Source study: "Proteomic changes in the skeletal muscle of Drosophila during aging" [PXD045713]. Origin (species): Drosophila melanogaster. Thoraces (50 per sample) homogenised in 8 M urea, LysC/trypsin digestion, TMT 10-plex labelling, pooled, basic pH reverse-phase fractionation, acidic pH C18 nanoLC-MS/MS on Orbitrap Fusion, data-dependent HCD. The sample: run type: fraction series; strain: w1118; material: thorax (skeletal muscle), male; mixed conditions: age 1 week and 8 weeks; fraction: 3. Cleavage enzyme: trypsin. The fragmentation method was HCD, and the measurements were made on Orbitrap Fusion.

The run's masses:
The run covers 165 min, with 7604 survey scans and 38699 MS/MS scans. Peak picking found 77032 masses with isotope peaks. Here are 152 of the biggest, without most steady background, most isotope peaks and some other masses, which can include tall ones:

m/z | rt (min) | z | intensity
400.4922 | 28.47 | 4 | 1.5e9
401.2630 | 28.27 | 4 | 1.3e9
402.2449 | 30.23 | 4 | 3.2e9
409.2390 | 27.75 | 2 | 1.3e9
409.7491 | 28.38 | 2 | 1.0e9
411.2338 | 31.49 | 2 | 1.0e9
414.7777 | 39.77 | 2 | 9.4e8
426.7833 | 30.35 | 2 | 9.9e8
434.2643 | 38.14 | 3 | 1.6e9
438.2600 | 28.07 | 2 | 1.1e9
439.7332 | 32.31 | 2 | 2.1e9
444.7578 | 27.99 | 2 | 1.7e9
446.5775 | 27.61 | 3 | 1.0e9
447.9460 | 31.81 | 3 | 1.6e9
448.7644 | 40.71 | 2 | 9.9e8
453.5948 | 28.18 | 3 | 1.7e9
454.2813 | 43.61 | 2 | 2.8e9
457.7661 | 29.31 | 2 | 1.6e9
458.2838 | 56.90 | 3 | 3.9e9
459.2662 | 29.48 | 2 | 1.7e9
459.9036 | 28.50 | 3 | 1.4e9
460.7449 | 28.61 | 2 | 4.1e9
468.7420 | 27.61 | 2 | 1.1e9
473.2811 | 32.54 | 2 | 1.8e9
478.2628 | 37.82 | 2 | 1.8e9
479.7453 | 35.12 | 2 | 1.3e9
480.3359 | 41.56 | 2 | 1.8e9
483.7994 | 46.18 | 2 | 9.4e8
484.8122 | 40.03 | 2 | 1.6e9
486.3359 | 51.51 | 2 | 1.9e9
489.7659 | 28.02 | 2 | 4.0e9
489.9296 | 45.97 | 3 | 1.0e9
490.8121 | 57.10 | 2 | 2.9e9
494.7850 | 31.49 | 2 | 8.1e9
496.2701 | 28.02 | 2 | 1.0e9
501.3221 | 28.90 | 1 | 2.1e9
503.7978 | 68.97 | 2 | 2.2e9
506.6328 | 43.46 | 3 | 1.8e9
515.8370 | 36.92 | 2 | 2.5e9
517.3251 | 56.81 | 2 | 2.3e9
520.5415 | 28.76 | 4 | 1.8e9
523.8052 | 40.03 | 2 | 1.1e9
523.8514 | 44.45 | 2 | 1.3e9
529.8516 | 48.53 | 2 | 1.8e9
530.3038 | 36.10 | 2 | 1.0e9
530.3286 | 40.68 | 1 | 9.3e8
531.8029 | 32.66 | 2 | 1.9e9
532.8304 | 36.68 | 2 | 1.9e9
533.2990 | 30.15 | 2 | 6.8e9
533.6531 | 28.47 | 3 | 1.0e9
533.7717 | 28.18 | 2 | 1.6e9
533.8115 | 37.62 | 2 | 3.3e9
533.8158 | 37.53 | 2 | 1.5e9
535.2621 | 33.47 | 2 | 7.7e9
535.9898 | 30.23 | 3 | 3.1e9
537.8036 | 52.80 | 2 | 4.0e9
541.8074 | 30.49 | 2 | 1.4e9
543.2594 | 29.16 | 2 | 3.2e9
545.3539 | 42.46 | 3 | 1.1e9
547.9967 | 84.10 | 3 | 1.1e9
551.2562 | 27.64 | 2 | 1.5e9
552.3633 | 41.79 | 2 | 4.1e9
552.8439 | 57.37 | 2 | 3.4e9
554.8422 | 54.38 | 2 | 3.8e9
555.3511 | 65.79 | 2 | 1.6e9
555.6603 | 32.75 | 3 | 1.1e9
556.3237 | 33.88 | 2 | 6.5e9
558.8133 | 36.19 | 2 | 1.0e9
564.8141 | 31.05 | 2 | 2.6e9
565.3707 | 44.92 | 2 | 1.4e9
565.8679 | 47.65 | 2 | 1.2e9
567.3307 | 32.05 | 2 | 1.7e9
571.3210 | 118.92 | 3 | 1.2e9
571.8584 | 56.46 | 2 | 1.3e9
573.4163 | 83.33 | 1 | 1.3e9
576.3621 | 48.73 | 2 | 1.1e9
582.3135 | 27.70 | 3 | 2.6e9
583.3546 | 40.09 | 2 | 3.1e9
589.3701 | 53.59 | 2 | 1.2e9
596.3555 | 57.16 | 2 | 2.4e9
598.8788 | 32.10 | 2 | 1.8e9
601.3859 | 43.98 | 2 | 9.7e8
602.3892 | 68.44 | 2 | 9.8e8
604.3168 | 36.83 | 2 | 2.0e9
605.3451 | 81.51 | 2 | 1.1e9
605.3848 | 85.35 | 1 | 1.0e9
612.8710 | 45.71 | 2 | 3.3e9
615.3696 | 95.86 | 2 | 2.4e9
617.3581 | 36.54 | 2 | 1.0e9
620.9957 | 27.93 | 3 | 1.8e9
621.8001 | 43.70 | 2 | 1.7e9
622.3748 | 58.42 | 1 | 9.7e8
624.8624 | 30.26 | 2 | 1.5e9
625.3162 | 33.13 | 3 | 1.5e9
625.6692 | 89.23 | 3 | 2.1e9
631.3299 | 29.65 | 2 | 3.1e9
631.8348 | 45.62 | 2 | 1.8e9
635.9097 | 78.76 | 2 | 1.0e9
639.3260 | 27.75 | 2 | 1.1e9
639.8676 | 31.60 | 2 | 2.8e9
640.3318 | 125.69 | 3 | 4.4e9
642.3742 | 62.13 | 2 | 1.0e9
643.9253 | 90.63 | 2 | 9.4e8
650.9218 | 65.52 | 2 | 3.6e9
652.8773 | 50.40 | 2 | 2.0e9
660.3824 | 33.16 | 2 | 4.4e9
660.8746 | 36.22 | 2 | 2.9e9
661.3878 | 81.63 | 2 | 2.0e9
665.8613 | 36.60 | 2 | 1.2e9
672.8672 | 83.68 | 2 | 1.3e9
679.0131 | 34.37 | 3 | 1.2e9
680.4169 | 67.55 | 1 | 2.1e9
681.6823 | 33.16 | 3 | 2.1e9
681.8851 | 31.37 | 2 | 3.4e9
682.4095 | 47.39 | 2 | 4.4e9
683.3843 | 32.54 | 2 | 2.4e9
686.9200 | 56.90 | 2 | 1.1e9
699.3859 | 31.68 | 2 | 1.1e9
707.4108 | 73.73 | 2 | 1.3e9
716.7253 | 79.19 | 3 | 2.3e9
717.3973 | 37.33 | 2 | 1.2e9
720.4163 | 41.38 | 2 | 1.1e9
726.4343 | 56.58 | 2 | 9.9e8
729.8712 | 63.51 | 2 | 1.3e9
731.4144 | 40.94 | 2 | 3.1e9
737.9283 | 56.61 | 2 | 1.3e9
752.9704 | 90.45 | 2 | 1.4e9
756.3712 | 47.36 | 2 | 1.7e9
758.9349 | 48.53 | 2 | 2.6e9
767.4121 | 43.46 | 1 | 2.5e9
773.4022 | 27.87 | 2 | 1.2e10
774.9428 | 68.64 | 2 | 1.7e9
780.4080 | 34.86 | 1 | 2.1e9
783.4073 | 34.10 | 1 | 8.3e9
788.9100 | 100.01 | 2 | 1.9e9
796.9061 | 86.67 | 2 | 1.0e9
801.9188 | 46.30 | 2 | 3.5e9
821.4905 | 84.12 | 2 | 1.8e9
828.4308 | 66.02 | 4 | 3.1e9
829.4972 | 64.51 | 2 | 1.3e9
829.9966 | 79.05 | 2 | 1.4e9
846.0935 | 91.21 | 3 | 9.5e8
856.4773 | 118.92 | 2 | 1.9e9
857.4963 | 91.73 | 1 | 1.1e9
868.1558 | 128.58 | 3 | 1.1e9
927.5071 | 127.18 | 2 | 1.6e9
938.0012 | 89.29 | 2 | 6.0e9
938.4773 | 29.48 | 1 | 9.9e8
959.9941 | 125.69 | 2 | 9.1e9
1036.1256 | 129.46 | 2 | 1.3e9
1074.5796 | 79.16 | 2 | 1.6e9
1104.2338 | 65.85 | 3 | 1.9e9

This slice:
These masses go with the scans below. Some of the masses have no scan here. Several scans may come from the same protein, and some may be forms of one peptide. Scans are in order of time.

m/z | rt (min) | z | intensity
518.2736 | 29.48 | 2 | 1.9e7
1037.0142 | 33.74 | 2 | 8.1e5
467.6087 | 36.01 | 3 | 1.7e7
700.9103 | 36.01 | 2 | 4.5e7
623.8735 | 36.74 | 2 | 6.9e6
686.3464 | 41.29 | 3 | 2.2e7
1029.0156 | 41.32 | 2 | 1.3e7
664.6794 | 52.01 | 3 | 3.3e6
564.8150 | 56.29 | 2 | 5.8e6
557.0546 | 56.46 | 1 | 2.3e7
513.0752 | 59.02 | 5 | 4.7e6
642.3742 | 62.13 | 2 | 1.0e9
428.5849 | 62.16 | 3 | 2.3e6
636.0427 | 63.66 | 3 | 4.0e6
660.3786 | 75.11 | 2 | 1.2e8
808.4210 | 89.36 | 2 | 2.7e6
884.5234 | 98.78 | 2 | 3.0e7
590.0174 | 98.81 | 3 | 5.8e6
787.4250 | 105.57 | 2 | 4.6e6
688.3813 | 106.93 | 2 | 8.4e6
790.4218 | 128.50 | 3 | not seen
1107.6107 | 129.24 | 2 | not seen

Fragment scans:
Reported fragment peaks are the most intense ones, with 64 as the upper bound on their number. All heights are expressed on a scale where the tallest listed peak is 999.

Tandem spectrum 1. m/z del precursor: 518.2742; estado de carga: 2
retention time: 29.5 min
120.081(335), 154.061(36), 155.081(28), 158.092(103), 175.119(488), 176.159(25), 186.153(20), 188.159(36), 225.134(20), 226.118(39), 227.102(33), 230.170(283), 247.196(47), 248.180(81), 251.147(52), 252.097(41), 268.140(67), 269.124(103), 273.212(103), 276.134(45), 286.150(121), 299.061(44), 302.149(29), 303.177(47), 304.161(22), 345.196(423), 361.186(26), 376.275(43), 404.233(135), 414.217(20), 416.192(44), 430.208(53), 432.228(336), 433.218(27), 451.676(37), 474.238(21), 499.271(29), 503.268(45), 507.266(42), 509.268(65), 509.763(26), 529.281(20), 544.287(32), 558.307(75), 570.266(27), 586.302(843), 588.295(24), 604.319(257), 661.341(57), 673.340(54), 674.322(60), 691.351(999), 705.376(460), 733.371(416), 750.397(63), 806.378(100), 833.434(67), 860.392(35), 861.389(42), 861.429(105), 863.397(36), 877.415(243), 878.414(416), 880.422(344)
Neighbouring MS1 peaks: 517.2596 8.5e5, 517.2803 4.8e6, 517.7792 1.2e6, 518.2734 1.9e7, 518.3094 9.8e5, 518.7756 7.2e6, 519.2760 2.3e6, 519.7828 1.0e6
First choice: [TMT6plex]-DSPGFQR, probability 99%
Explained peaks: Imm-F = 120.081, int. PG = 155.081, y1-NH3 = 158.092, y1 = 175.119, tag ion = 230.170, int. FQ = 276.134, y2-NH3 = 286.150, int. PGF = 302.149, y2 = 303.177, b1 = 345.196, a2 = 404.233, b2-H2O = 414.217, int. PGFQ = 430.208, b2 = 432.228, y3-NH3 = 433.218, y4 = 507.266, prec-H2O 2+ = 509.268, prec-NH3 2+ = 509.763, b3 = 529.281, a4 = 558.307, b4 = 586.302, y5 = 604.319, y6-H2O = 673.340, y6-NH3 = 674.322, y6 = 691.351, a5 = 705.376, b5 = 733.371, a6 = 833.434, b6 = 861.429

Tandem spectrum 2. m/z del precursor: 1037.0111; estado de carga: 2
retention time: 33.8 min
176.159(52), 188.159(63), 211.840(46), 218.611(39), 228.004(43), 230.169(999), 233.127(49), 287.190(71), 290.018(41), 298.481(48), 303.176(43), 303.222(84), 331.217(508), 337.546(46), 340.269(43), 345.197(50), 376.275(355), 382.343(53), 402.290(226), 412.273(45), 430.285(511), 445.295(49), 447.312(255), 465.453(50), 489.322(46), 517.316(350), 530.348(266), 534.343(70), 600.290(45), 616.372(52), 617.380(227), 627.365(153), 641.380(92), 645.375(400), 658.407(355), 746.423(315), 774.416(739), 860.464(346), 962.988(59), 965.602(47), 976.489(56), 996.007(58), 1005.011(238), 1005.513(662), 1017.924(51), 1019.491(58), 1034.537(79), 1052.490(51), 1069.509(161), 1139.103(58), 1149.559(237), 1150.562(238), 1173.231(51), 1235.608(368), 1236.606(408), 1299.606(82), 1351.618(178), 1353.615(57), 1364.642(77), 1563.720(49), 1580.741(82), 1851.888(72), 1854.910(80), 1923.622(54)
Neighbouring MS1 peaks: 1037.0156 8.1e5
First choice: [TMT6plex]-TVSQEPYDSDQM[Oxidation]AK[TMT6plex], probability 99%
Explained peaks: tag ion = 230.169, a1 = 303.222, b1 = 331.217, y1 = 376.275, a2 = 402.290, b2-H2O = 412.273, b2 = 430.285, y2 = 447.312, a3 = 489.322, b3 = 517.316, y3-CH4SO = 530.348, a4 = 617.380, b4-H2O = 627.365, b4 = 645.375, y4-CH4SO = 658.407, a5 = 746.423, b5 = 774.416, y6-CH4SO = 860.464, prec-CH4SO 2+ = 1005.011, b7 = 1034.537, b8 = 1149.559, b8 isotope = 1150.562, y9-CH4SO = 1235.608, y9-CH4SO isotope = 1236.606, y9 = 1299.606, b10 = 1351.618, y10-CH4SO = 1364.642

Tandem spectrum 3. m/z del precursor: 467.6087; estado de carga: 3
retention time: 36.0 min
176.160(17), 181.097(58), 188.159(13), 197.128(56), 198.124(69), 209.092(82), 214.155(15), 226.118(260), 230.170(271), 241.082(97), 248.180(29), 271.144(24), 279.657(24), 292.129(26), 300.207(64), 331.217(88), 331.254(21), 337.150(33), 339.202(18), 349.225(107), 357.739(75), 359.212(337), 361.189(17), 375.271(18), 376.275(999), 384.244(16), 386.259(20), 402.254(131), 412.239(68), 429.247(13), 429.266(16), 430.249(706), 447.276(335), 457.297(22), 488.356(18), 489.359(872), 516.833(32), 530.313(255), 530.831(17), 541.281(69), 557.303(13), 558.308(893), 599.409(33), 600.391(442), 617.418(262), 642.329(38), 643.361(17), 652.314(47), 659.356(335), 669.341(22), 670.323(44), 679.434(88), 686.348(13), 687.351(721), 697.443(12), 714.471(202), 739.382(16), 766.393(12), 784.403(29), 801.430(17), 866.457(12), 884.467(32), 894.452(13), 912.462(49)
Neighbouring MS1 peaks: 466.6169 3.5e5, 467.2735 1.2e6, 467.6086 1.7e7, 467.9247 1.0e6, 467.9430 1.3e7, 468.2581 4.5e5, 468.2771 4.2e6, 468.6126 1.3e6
First choice: [TMT6plex]-EAQEPQIK[TMT6plex], probability 99%
Explained peaks: int. PQ-CO = 198.124, int. PQ = 226.118, tag ion = 230.170, a1 = 331.217, int. PQI = 339.202, y4-NH3 2+ = 349.225, y4 2+ = 357.739, b1 = 359.212, y1 = 376.275, a2 = 402.254, b2-H2O = 412.239, b2 = 430.249, y2 = 489.359, a3 = 530.313, b3-NH3 = 541.281, b3 = 558.308, y3-H2O = 599.409, y3-NH3 = 600.391, y3 = 617.418, a4 = 659.356, b4-H2O = 669.341, b4-NH3 = 670.323, b4 = 687.351, y4-NH3 = 697.443, y4 = 714.471, b5-H2O = 766.393, b5 = 784.403, a6 = 884.467, b6-H2O = 894.452, b6 = 912.462

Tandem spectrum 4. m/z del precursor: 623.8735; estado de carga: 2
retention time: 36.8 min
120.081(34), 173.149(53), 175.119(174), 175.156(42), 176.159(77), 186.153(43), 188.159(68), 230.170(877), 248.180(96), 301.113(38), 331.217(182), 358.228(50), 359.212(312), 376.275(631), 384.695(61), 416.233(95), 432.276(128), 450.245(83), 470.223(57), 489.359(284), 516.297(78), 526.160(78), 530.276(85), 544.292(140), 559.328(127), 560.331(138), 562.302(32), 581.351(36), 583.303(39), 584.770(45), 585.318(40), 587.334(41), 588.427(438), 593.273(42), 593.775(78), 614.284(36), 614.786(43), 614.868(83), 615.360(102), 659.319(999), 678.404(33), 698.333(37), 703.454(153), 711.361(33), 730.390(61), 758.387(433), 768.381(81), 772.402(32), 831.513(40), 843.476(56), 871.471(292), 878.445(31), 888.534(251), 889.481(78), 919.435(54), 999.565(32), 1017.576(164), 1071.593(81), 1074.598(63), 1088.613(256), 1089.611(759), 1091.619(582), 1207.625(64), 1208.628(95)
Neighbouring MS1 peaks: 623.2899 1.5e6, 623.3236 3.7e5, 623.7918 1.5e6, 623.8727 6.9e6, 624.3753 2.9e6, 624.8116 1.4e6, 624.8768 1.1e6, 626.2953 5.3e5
First choice: [TMT6plex]-EGQDVIK[TMT6plex], probability 99%
Explained peaks: tag ion = 230.170, int. GQD = 301.113, a1 = 331.217, b1 = 359.212, y1 = 376.275, b2 = 416.233, y2 = 489.359, a3 = 516.297, b3 = 544.292, y3 = 588.427, prec-H2O 2+ = 614.868, prec-NH3 2+ = 615.360, b4 = 659.319, y4 = 703.454, a5 = 730.390, b5 = 758.387, y5 = 831.513, a6 = 843.476, b6 = 871.471, y6 = 888.534

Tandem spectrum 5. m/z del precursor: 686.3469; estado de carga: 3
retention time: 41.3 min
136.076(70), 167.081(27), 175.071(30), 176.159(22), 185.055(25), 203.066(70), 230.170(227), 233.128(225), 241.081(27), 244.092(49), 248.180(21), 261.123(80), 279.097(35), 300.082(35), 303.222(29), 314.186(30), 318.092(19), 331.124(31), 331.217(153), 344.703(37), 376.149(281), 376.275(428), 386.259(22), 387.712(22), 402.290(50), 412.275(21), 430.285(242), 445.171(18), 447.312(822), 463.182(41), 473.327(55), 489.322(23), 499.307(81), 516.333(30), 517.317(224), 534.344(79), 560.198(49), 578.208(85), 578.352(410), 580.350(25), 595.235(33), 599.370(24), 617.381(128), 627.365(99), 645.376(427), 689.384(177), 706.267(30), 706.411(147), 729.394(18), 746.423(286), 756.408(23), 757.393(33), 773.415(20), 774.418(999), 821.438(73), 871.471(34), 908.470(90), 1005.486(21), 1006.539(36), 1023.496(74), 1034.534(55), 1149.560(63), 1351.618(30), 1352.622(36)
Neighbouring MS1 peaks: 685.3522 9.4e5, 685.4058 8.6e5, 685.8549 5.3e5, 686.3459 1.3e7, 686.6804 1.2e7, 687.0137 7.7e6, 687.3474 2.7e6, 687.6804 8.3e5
Against scan 2, this peptide measures about 15.99 Da lighter. Shared peaks include that scan's b3, b4, b5, b7, b8, b10, y1 and y2.
First choice: [TMT6plex]-TVSQEPYDSDQMAK[TMT6plex], probability 99%
Explained peaks: Imm-Y = 136.076, int. DS-CO = 175.071, int. DS-H2O = 185.055, int. DS = 203.066, tag ion = 230.170, int. PY-CO = 233.128, int. DQ = 244.092, int. PY = 261.123, int. YD = 279.097, int. DSD-H2O = 300.082, a1 = 303.222, int. DSD = 318.092, int. SDQ = 331.124, b1 = 331.217, int. PYD = 376.149, y1 = 376.275, a2 = 402.290, b2-H2O = 412.275, b2 = 430.285, y2 = 447.312, int. PYDS = 463.182, a3 = 489.322, b3-H2O = 499.307, b3 = 517.317, int. PYDSD = 578.208, y3 = 578.352, a4 = 617.381, b4-H2O = 627.365, b4 = 645.376, y4-NH3 = 689.384, int. PYDSDQ = 706.267, y4 = 706.411, a5 = 746.423, b5-H2O = 756.408, b5-NH3 = 757.393, b5 = 774.418, y5 = 821.438, b6 = 871.471, y6 = 908.470, y7-H2O = 1005.486, a7 = 1006.539, y7 = 1023.496, b7 = 1034.534, b8 = 1149.560, b10 = 1351.618, b10 isotope = 1352.622

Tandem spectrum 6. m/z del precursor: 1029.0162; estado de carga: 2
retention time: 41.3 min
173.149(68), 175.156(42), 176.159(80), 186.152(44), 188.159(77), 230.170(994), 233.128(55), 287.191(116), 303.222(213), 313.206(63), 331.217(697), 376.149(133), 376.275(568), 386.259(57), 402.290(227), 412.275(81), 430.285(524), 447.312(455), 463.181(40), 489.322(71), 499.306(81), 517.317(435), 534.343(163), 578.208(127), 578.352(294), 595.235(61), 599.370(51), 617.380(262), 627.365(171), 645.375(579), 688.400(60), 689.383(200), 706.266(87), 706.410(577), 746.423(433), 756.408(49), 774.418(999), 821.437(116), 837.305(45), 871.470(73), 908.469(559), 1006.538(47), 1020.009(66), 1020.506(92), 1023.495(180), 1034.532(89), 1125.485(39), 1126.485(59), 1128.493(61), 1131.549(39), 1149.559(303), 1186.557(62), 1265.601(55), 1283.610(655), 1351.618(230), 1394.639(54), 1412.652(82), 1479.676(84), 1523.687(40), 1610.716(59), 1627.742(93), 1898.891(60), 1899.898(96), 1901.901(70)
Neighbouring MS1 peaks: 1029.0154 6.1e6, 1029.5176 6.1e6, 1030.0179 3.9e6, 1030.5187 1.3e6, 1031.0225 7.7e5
The same neutral mass as scan 5, in a different charge state and at about the same time. The peaks in common include scan 5's b10, y1, y2, y3, y4, y5, y6 and y7.
First choice: [TMT6plex]-TVSQEPYDSDQMAK[TMT6plex], probability 99%
Explained peaks: tag ion = 230.170, a1 = 303.222, b1 = 331.217, int. PYD = 376.149, y1 = 376.275, a2 = 402.290, b2-H2O = 412.275, b2 = 430.285, y2 = 447.312, int. PYDS = 463.181, a3 = 489.322, b3-H2O = 499.306, b3 = 517.317, int. PYDSD = 578.208, y3 = 578.352, a4 = 617.380, b4-H2O = 627.365, b4 = 645.375, y4-H2O = 688.400, y4-NH3 = 689.383, int. PYDSDQ = 706.266, y4 = 706.410, a5 = 746.423, b5-H2O = 756.408, b5 = 774.418, y5 = 821.437, b6 = 871.470, y6 = 908.469, a7 = 1006.538, prec-H2O 2+ = 1020.009, prec-NH3 2+ = 1020.506, y7 = 1023.495, b7 = 1034.532, b8-H2O = 1131.549, b8 = 1149.559, y8 = 1186.557, y9-H2O = 1265.601, y9 = 1283.610, b10 = 1351.618, y10-H2O = 1394.639, y10 = 1412.652, b11 = 1479.676, y11-NH3 = 1523.687, b12 = 1610.716, y12 = 1627.742

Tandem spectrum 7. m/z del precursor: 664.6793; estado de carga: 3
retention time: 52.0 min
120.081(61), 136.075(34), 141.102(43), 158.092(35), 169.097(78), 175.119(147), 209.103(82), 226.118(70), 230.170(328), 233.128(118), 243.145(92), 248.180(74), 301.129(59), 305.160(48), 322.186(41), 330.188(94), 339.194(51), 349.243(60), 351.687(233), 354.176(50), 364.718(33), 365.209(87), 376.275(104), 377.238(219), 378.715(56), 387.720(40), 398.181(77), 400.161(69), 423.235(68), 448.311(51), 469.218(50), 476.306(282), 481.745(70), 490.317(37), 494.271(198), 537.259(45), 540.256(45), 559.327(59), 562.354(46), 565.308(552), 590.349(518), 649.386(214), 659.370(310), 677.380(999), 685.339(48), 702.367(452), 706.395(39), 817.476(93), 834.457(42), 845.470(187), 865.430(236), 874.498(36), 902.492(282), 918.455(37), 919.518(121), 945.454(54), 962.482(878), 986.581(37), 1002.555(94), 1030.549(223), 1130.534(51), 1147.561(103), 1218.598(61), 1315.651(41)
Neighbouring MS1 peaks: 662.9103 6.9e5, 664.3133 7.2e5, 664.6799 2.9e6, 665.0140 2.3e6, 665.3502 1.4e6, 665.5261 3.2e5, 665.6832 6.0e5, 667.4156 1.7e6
First choice: [TMT6plex]-FVNSPAGQPYHAATFR, probability 99%
Explained peaks: Imm-F = 120.081, Imm-Y = 136.075, int. PA-CO = 141.102, y1-NH3 = 158.092, int. PA = 169.097, y1 = 175.119, int. HA = 209.103, int. QP = 226.118, tag ion = 230.170, int. YH = 301.129, y2-NH3 = 305.160, y2 = 322.186, a1 = 349.243, y6 2+ = 351.687, int. PAGQ = 354.176, b1 = 377.238, int. PYH = 398.181, y3 = 423.235, a2 = 448.311, int. PYHA = 469.218, b2 = 476.306, y8 2+ = 481.745, y4 = 494.271, y9-NH3 2+ = 537.259, int. PYHAA = 540.256, a3 = 562.354, y5 = 565.308, b3 = 590.349, a4 = 649.386, b4-H2O = 659.370, b4 = 677.380, y6-NH3 = 685.339, y6 = 702.367, a6 = 817.476, b6 = 845.470, y7 = 865.430, a7 = 874.498, b7 = 902.492, y8-NH3 = 945.454, y8 = 962.482, a8 = 1002.555, b8 = 1030.549, y10-NH3 = 1130.534, y10 = 1147.561, y11 = 1218.598, y12 = 1315.651

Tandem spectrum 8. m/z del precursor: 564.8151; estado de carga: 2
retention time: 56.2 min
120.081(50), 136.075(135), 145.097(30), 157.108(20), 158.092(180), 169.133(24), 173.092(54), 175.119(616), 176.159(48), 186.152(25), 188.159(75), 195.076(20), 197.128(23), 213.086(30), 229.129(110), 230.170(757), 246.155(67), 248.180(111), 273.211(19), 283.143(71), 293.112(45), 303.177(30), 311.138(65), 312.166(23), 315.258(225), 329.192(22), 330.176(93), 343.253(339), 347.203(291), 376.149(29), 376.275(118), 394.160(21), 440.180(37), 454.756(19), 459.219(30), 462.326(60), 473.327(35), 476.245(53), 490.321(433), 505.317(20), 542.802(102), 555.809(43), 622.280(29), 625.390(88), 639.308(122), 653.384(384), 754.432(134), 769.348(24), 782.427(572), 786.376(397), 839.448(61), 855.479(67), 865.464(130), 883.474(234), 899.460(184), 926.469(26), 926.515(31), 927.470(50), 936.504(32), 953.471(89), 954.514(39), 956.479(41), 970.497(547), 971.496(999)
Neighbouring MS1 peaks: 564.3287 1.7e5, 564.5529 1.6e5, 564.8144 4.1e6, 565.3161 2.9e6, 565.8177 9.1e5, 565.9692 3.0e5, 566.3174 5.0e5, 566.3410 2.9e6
First choice: [TMT6plex]-LFYETAR, probability 99%
Explained peaks: Imm-F = 120.081, Imm-Y = 136.075, int. TA-CO = 145.097, y1-H2O = 157.108, y1-NH3 = 158.092, int. TA = 173.092, y1 = 175.119, y2-NH3 = 229.129, tag ion = 230.170, y2 = 246.155, int. FY-CO = 283.143, int. YE = 293.112, int. FY = 311.138, a1 = 315.258, y3-H2O = 329.192, y3-NH3 = 330.176, b1 = 343.253, y3 = 347.203, int. YET-H2O = 376.149, int. YET = 394.160, int. FYE = 440.180, y4-NH3 = 459.219, a2 = 462.326, y4 = 476.245, b2 = 490.321, prec-H2O 2+ = 555.809, y5-NH3 = 622.280, a3 = 625.390, y5 = 639.308, b3 = 653.384, a4 = 754.432, y6-NH3 = 769.348, b4 = 782.427, y6 = 786.376, a5 = 855.479, b5-H2O = 865.464, b5 = 883.474, a6 = 926.515, b6-H2O = 936.504, b6 = 954.514

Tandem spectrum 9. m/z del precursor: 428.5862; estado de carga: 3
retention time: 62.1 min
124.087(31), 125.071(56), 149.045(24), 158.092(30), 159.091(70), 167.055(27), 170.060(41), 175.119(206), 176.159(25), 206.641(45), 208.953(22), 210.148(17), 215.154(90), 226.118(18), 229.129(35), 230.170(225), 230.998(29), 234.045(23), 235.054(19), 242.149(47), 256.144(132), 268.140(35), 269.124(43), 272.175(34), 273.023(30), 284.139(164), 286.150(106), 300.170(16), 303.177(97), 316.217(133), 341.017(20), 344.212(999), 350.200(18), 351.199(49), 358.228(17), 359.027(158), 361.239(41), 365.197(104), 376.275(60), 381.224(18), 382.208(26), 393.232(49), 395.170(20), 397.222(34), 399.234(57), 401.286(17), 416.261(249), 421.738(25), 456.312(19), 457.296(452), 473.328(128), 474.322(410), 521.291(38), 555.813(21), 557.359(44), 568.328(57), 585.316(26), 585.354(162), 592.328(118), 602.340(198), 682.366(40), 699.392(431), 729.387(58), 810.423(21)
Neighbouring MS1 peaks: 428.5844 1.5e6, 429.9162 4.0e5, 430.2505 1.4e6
First choice: [TMT6plex]-NIQPWLQR, probability 99%
Explained peaks: y1-NH3 = 158.092, Imm-W = 159.091, y1 = 175.119, int. QP = 226.118, tag ion = 230.170, int. IQ = 242.149, int. PW-CO = 256.144, int. WL-CO = 272.175, int. PW = 284.139, y2-NH3 = 286.150, int. WL = 300.170, y2 = 303.177, a1 = 316.217, b1 = 344.212, y5 2+ = 350.200, int. PWL = 397.222, y3-NH3 = 399.234, y3 = 416.261, b2 = 457.296, a3 = 557.359, b3-NH3 = 568.328, y4-NH3 = 585.316, b3 = 585.354, y4 = 602.340, y5-NH3 = 682.366, y5 = 699.392, y6-NH3 = 810.423

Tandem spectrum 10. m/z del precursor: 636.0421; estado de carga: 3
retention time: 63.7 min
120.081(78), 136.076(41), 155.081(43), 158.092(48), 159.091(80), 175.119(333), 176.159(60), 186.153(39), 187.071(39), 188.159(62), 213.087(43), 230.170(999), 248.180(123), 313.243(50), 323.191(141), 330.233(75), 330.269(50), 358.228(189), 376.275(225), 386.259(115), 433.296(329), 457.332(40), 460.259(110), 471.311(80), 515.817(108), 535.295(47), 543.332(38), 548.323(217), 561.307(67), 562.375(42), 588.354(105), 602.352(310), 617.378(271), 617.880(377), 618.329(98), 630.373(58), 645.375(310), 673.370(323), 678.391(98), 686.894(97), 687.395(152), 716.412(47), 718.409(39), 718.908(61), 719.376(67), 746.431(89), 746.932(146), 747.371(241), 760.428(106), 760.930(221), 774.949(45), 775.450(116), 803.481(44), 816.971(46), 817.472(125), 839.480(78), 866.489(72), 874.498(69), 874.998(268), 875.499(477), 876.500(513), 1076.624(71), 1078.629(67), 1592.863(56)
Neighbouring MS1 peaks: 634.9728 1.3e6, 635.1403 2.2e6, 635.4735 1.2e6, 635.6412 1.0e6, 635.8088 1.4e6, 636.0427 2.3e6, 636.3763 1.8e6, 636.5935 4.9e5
First choice: [TMT6plex]-QLSDK[TMT6plex]PTGSFLVR, probability 99%
Explained peaks: Imm-F = 120.081, y1-NH3 = 158.092, y1 = 175.119, tag ion = 230.170, a1 = 330.233, b1 = 358.228, b2 = 471.311, b5 2+ = 515.817, y9 2+ = 617.378, y9 2+ isotope = 617.880, prec-NH3 3+ = 630.373, a4 = 645.375, b4 = 673.370, y6 = 678.391, b9 2+ = 686.894, b9 2+ isotope = 687.395, y11 2+ = 718.409, y11 2+ isotope = 718.908, b10 2+ = 760.428, y12 2+ = 774.949, b11 2+ = 816.971, y8 = 876.500

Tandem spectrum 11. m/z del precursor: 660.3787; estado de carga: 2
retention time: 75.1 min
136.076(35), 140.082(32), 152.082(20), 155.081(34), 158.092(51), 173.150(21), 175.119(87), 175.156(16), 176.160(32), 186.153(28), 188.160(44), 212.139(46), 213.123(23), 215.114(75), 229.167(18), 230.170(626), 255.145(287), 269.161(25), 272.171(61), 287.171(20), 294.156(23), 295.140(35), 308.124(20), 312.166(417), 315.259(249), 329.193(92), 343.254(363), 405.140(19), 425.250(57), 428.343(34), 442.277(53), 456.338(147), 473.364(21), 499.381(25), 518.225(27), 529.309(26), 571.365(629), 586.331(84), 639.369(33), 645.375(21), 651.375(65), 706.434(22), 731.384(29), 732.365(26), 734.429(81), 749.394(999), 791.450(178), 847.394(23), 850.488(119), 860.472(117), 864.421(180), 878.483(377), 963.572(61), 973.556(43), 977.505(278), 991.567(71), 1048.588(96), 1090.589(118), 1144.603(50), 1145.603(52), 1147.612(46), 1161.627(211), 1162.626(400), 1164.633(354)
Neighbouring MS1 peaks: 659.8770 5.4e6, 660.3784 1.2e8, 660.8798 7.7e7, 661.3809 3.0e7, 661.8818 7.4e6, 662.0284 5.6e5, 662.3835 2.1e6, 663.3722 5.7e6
First choice: [TMT6plex]-LLDYGSIGPR, probability 99%
Explained peaks: Imm-Y = 136.076, int. GP = 155.081, y1-NH3 = 158.092, y1 = 175.119, tag ion = 230.170, y2-NH3 = 255.145, y2 = 272.171, int. YGS = 308.124, y3-NH3 = 312.166, a1 = 315.259, y3 = 329.193, b1 = 343.254, y4-NH3 = 425.250, a2 = 428.343, y4 = 442.277, b2 = 456.338, y5 = 529.309, b3 = 571.365, y6 = 586.331, prec-H2O 2+ = 651.375, a4 = 706.434, y7-H2O = 731.384, y7-NH3 = 732.365, b4 = 734.429, y7 = 749.394, b5 = 791.450, y8-NH3 = 847.394, a6 = 850.488, b6-H2O = 860.472, y8 = 864.421, b6 = 878.483, a7 = 963.572, b7-H2O = 973.556, y9 = 977.505, b7 = 991.567, b8 = 1048.588

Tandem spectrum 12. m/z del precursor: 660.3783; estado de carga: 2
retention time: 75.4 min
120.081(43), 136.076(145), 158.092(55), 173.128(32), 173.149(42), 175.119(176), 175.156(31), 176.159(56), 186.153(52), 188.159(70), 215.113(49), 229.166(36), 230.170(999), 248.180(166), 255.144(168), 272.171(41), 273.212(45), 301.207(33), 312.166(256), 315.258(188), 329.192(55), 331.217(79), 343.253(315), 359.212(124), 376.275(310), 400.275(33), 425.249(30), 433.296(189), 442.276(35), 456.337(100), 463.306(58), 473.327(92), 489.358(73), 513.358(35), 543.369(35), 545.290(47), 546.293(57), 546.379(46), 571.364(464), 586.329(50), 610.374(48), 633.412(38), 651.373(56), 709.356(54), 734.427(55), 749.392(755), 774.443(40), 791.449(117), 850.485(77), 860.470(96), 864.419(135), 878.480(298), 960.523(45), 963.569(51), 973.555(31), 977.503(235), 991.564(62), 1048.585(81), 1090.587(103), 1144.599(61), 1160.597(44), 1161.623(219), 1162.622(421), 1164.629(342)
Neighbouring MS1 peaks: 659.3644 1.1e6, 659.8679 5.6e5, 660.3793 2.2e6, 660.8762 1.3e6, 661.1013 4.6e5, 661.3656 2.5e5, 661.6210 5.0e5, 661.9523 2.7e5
The same precursor as scan 11 and at about the same time. The peaks in common include scan 11's y1, y2, y3, y4, y6, y7, y8 and y9.
First choice: [TMT6plex]-LLDYGSIGPR, probability 99%
Explained peaks: Imm-Y = 136.076, y1-NH3 = 158.092, y1 = 175.119, tag ion = 230.170, y2-NH3 = 255.144, y2 = 272.171, y3-NH3 = 312.166, a1 = 315.258, y3 = 329.192, b1 = 343.253, y4-NH3 = 425.249, y4 = 442.276, b2 = 456.337, a3 = 543.369, b3 = 571.364, y6 = 586.329, prec-H2O 2+ = 651.373, b4 = 734.427, y7 = 749.392, b5 = 791.449, a6 = 850.485, b6-H2O = 860.470, y8 = 864.419, b6 = 878.480, a7 = 963.569, b7-H2O = 973.555, y9 = 977.503, b7 = 991.564, b8 = 1048.585

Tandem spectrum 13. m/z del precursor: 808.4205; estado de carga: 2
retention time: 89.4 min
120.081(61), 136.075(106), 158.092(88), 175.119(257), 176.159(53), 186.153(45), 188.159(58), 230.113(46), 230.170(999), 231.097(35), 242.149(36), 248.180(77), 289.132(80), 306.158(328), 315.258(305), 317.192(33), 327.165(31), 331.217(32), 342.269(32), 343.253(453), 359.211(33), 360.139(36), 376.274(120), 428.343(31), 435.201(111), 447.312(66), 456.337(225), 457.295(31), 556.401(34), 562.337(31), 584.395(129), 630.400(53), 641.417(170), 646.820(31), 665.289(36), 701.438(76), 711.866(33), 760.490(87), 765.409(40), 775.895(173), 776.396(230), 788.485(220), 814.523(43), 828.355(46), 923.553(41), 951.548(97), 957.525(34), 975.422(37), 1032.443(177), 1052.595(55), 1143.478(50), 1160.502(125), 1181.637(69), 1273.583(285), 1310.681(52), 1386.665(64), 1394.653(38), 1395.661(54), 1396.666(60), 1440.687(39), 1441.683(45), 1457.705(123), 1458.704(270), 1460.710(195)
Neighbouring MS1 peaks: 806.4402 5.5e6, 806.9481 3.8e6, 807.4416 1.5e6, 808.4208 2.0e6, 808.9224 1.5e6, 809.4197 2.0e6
First choice: [TMT6plex]-ILQGFYTEEMR, probability 99%
Explained peaks: Imm-F = 120.081, Imm-Y = 136.075, y1-NH3 = 158.092, y1 = 175.119, tag ion = 230.170, int. TE = 231.097, int. LQ = 242.149, y2-NH3 = 289.132, y2 = 306.158, a1 = 315.258, b1 = 343.253, int. TEE = 360.139, a2 = 428.343, y3 = 435.201, b2 = 456.337, a3 = 556.401, b3 = 584.395, b4 = 641.417, y5 = 665.289, a5 = 760.490, b5 = 788.485, y6 = 828.355, a6 = 923.553, b6 = 951.548, y7 = 975.422, y8 = 1032.443, b7 = 1052.595, y9-NH3 = 1143.478, y9 = 1160.502, b8 = 1181.637, y10 = 1273.583, b9 = 1310.681

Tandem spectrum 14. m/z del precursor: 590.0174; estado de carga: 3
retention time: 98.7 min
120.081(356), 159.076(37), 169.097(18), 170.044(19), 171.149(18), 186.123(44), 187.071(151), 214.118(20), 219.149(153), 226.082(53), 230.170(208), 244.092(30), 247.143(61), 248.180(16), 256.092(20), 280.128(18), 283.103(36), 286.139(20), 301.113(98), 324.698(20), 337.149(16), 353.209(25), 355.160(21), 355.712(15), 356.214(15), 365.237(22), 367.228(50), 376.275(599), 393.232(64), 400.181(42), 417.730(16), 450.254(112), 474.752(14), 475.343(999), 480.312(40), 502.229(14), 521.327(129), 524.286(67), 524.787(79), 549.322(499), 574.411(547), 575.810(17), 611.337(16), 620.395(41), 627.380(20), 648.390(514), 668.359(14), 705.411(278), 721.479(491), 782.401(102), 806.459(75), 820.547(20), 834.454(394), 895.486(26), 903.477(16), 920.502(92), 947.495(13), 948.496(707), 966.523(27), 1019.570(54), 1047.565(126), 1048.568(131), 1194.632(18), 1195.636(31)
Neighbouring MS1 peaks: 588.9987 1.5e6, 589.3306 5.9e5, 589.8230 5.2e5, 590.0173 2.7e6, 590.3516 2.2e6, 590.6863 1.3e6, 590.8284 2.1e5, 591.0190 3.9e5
First choice: [TMT6plex]-YGVVGENVFVVK[TMT6plex], probability 99%
Explained peaks: Imm-F = 120.081, int. GE-CO = 159.076, int. NV-CO = 186.123, int. GE = 187.071, int. NV = 214.118, int. VF-CO = 219.149, int. EN-H2O = 226.082, tag ion = 230.170, int. EN = 244.092, int. VF = 247.143, int. GEN-H2O = 283.103, int. VGE = 286.139, int. GEN = 301.113, a1 = 365.237, y1 = 376.275, b1 = 393.232, int. VGEN = 400.181, b2 = 450.254, y2 = 475.343, a3 = 521.327, b3 = 549.322, y3 = 574.411, a4 = 620.395, b4 = 648.390, b5 = 705.411, y4 = 721.479, a6 = 806.459, y5 = 820.547, b6 = 834.454, a7 = 920.502, b7 = 948.496, a8 = 1019.570, b8 = 1047.565, b8 isotope = 1048.568, b9 = 1194.632

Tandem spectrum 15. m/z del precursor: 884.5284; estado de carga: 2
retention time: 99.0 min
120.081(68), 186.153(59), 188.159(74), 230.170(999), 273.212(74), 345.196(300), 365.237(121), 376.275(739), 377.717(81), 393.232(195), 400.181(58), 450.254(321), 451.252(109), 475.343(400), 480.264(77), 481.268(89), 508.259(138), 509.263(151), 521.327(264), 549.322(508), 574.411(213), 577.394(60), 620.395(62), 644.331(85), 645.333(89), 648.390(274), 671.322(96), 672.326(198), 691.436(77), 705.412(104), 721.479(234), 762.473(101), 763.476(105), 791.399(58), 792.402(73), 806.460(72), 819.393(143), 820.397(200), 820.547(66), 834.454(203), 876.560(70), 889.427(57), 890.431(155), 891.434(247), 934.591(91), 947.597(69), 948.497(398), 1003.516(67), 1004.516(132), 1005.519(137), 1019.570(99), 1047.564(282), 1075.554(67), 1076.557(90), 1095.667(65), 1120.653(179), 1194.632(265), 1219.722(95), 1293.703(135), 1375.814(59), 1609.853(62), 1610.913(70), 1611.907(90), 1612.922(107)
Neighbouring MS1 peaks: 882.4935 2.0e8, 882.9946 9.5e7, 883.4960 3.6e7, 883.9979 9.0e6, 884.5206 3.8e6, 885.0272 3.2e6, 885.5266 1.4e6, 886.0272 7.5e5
Same neutral mass as scan 14, in a different charge state and at about the same time. Recurring here: that scan's b7, b8, b9, y1, y2, y3, y4 and y5.
First choice: [TMT6plex]-YGVVGENVFVVK[TMT6plex], probability 90%
Explained peaks: Imm-F = 120.081, tag ion = 230.170, a1 = 365.237, y1 = 376.275, b1 = 393.232, int. VGEN = 400.181, b2 = 450.254, y2 = 475.343, a3 = 521.327, b3 = 549.322, y3 = 574.411, a4 = 620.395, b4 = 648.390, b5 = 705.412, y4 = 721.479, a6 = 806.460, y5 = 820.547, b6 = 834.454, y6 = 934.591, b7 = 948.497, a8 = 1019.570, b8 = 1047.564, y8 = 1120.653, b9 = 1194.632, y9 = 1219.722, b10 = 1293.703, y11 = 1375.814

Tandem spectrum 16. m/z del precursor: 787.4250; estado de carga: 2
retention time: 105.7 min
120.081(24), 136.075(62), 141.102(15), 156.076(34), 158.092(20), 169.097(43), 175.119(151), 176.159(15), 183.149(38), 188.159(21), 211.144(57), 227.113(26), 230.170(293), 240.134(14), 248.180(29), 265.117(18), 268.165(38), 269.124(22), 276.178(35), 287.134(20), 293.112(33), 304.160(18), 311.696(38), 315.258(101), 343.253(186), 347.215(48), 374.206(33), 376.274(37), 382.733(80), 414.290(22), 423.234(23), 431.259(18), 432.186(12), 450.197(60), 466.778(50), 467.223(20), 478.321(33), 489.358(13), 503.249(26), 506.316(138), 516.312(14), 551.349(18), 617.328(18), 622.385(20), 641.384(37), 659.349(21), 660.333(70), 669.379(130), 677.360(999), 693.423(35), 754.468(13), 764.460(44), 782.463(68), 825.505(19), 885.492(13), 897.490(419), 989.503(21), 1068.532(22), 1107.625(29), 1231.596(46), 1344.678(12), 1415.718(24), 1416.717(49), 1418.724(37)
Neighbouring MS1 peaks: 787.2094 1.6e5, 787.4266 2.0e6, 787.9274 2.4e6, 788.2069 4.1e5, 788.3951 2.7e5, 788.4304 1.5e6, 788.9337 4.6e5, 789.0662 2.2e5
First choice: [TMT6plex]-LYYLDPLYER, probability 99%
Explained peaks: Imm-Y = 136.075, y1-NH3 = 158.092, y1 = 175.119, int. PL-CO = 183.149, int. PL = 211.144, tag ion = 230.170, int. YE-CO = 265.117, y2-NH3 = 287.134, int. YE = 293.112, y2 = 304.160, a1 = 315.258, b1 = 343.253, int. PLY = 374.206, y3-NH3 = 450.197, y3 = 467.223, a2 = 478.321, int. PLYE = 503.249, b2 = 506.316, a3 = 641.384, y5-H2O = 659.349, y5-NH3 = 660.333, b3 = 669.379, y5 = 677.360, a4 = 754.468, b4-H2O = 764.460, b4 = 782.463, b5 = 897.490, y8 = 1068.532, b7 = 1107.625, y9 = 1231.596

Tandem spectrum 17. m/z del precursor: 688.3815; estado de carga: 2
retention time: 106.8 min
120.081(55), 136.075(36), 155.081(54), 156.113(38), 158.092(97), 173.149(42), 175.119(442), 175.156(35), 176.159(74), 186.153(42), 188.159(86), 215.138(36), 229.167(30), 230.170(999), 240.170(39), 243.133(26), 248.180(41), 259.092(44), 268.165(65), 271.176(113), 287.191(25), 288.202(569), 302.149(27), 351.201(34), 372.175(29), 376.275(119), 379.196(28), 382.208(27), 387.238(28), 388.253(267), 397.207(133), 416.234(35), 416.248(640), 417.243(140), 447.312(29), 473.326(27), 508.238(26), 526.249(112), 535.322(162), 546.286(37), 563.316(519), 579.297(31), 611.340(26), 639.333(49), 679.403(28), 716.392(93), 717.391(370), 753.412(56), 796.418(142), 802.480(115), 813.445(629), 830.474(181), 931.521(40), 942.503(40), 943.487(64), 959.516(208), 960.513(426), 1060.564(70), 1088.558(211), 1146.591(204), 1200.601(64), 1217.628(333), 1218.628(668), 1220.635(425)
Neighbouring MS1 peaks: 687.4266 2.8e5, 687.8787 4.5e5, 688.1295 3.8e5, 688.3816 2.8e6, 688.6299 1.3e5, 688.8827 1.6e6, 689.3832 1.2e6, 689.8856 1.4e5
First choice: [TMT6plex]-WFPGIEELR, probability 99%
Explained peaks: Imm-F = 120.081, int. PG = 155.081, y1-NH3 = 158.092, y1 = 175.119, int. IE-CO = 215.138, tag ion = 230.170, int. IE = 243.133, int. EE = 259.092, int. PGI = 268.165, y2-NH3 = 271.176, y2 = 288.202, int. FPG = 302.149, int. IEE = 372.175, a1 = 388.253, int. PGIE = 397.207, b1 = 416.248, y3 = 417.243, int. PGIEE = 526.249, a2 = 535.322, y4 = 546.286, b2 = 563.316, int. PGIEEL = 639.333, y6 = 716.392, b4 = 717.391, y7-NH3 = 796.418, a5 = 802.480, y7 = 813.445, b5 = 830.474, a6 = 931.521, y8-H2O = 942.503, y8-NH3 = 943.487, b6 = 959.516, y8 = 960.513, a7 = 1060.564, b7 = 1088.558

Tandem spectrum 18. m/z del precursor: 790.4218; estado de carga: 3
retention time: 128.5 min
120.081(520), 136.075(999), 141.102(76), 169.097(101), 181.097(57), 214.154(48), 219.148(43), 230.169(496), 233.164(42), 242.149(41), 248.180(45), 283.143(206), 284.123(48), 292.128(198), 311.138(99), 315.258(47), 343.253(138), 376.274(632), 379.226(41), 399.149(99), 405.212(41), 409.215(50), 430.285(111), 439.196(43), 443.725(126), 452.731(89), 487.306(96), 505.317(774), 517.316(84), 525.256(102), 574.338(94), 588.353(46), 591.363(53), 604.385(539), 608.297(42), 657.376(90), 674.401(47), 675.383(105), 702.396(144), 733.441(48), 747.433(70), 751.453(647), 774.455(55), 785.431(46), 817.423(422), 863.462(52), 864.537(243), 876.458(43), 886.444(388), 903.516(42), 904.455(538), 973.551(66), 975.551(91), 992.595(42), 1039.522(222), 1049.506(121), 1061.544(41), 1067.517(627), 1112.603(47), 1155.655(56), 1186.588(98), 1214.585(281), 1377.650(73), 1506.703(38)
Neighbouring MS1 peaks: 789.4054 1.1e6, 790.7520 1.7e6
First choice: [TMT6plex]-LSSGQDSYFYQLFVEK[TMT6plex], probability 99%
Explained peaks: Imm-F = 120.081, Imm-Y = 136.075, int. QL-CO = 214.154, tag ion = 230.169, int. QL = 242.149, int. YF-CO = 283.143, int. YQ = 292.128, int. YF = 311.138, a1 = 315.258, b1 = 343.253, y1 = 376.274, int. YQL = 405.212, b2 = 430.285, int. FYQ = 439.196, y2-H2O = 487.306, y2 = 505.317, b3 = 517.316, b4 = 574.338, y3 = 604.385, a5 = 674.401, b5 = 702.396, y4-H2O = 733.441, y4 = 751.453, b6 = 817.423, y5 = 864.537, a7 = 876.458, b7-H2O = 886.444, b7 = 904.455, y6 = 992.595, a8 = 1039.522, b8-H2O = 1049.506, b8 = 1067.517, y7 = 1155.655, a9 = 1186.588, b9 = 1214.585, b10 = 1377.650

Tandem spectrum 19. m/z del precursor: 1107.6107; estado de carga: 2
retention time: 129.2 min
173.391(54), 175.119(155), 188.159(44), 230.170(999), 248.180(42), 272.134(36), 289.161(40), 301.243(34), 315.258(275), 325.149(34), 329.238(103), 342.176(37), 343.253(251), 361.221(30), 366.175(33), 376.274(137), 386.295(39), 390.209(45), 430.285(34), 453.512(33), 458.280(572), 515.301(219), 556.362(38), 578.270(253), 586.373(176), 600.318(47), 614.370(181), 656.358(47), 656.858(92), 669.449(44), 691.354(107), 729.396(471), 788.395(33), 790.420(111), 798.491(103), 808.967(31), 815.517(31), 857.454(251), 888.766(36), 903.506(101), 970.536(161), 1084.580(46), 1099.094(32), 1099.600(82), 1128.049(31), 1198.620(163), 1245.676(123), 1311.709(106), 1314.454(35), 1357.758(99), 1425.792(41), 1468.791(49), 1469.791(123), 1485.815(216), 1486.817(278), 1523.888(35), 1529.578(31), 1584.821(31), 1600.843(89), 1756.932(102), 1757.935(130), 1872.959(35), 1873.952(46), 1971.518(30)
First choice: [TMT6plex]-IDGVDQLNNILVIGMTNR, probability 99%
Explained peaks: y1 = 175.119, tag ion = 230.170, y2-NH3 = 272.134, y2 = 289.161, a1 = 315.258, int. LNN = 342.176, b1 = 343.253, y3 = 390.209, a2 = 430.285, b2 = 458.280, b3 = 515.301, y5 = 578.270, a4 = 586.373, b4 = 614.370, y6 = 691.354, b5 = 729.396, y7 = 790.420, b6 = 857.454, y8 = 903.506, b7 = 970.536, b8 = 1084.580, prec-NH3 2+ = 1099.094, prec-NH3 2+ isotope = 1099.600, b9 = 1198.620, b10 = 1311.709, y12 = 1357.758, y13-NH3 = 1468.791, y13 = 1485.815, y13 isotope = 1486.817, y14 = 1600.843, y16 = 1756.932, y16 isotope = 1757.935

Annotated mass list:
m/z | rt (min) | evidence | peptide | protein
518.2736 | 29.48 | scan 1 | [TMT6plex]-DSPGFQR | Ufd4
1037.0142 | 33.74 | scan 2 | [TMT6plex]-TVSQEPYDSDQM[Oxidation]AK[TMT6plex] | comt
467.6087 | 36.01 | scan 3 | [TMT6plex]-EAQEPQIK[TMT6plex] | SdhB
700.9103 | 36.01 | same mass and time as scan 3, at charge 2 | [TMT6plex]-EAQEPQIK[TMT6plex] | SdhB
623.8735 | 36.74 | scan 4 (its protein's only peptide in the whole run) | [TMT6plex]-EGQDVIK[TMT6plex] | FI17510p1 (Q9VXH7) (rests on one peptide)
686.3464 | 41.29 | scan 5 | [TMT6plex]-TVSQEPYDSDQMAK[TMT6plex] | comt
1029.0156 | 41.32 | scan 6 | [TMT6plex]-TVSQEPYDSDQMAK[TMT6plex] | comt
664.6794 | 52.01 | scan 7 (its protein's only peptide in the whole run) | [TMT6plex]-FVNSPAGQPYHAATFR | Nrx-1 (rests on one peptide)
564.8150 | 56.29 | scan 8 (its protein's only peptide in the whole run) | [TMT6plex]-LFYETAR | CG32486 (rests on one peptide)
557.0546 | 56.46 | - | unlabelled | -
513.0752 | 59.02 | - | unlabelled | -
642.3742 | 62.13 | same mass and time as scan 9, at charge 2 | [TMT6plex]-NIQPWLQR | SdhB
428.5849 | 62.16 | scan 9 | [TMT6plex]-NIQPWLQR | SdhB
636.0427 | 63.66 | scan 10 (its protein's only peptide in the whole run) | [TMT6plex]-QLSDK[TMT6plex]PTGSFLVR | Socs44A (rests on one peptide)
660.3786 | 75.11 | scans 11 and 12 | [TMT6plex]-LLDYGSIGPR | comt
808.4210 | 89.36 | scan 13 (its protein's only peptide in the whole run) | [TMT6plex]-ILQGFYTEEMR | IP06402p (Q9VP84) (rests on one peptide)
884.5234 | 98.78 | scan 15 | [TMT6plex]-YGVVGENVFVVK[TMT6plex] | Mal-A7
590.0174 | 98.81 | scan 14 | [TMT6plex]-YGVVGENVFVVK[TMT6plex] | Mal-A7
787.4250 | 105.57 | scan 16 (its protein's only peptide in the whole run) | [TMT6plex]-LYYLDPLYER | mgl (rests on one peptide)
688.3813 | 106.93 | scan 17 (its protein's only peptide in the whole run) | [TMT6plex]-WFPGIEELR | Lipt1 (rests on one peptide)
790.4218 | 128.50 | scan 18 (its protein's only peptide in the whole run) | [TMT6plex]-LSSGQDSYFYQLFVEK[TMT6plex] | CYLD (rests on one peptide)
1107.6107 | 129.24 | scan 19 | [TMT6plex]-IDGVDQLNNILVIGMTNR | comt

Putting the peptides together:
- Scans 2, 5, 6, 11, 12 and 19: 3 peptides of Vesicle-fusing ATPase 1 (comt, P46461). These scans cover residues 106-119, 358-375 and 608-617 of its 745 residues.
- Scans 3 and 9: 2 peptides of Succinate dehydrogenase [ubiquinone] iron-sulfur subunit, mitochondrial (SdhB, P21914). These scans cover residues 40-47 and 159-166 of its 297 residues.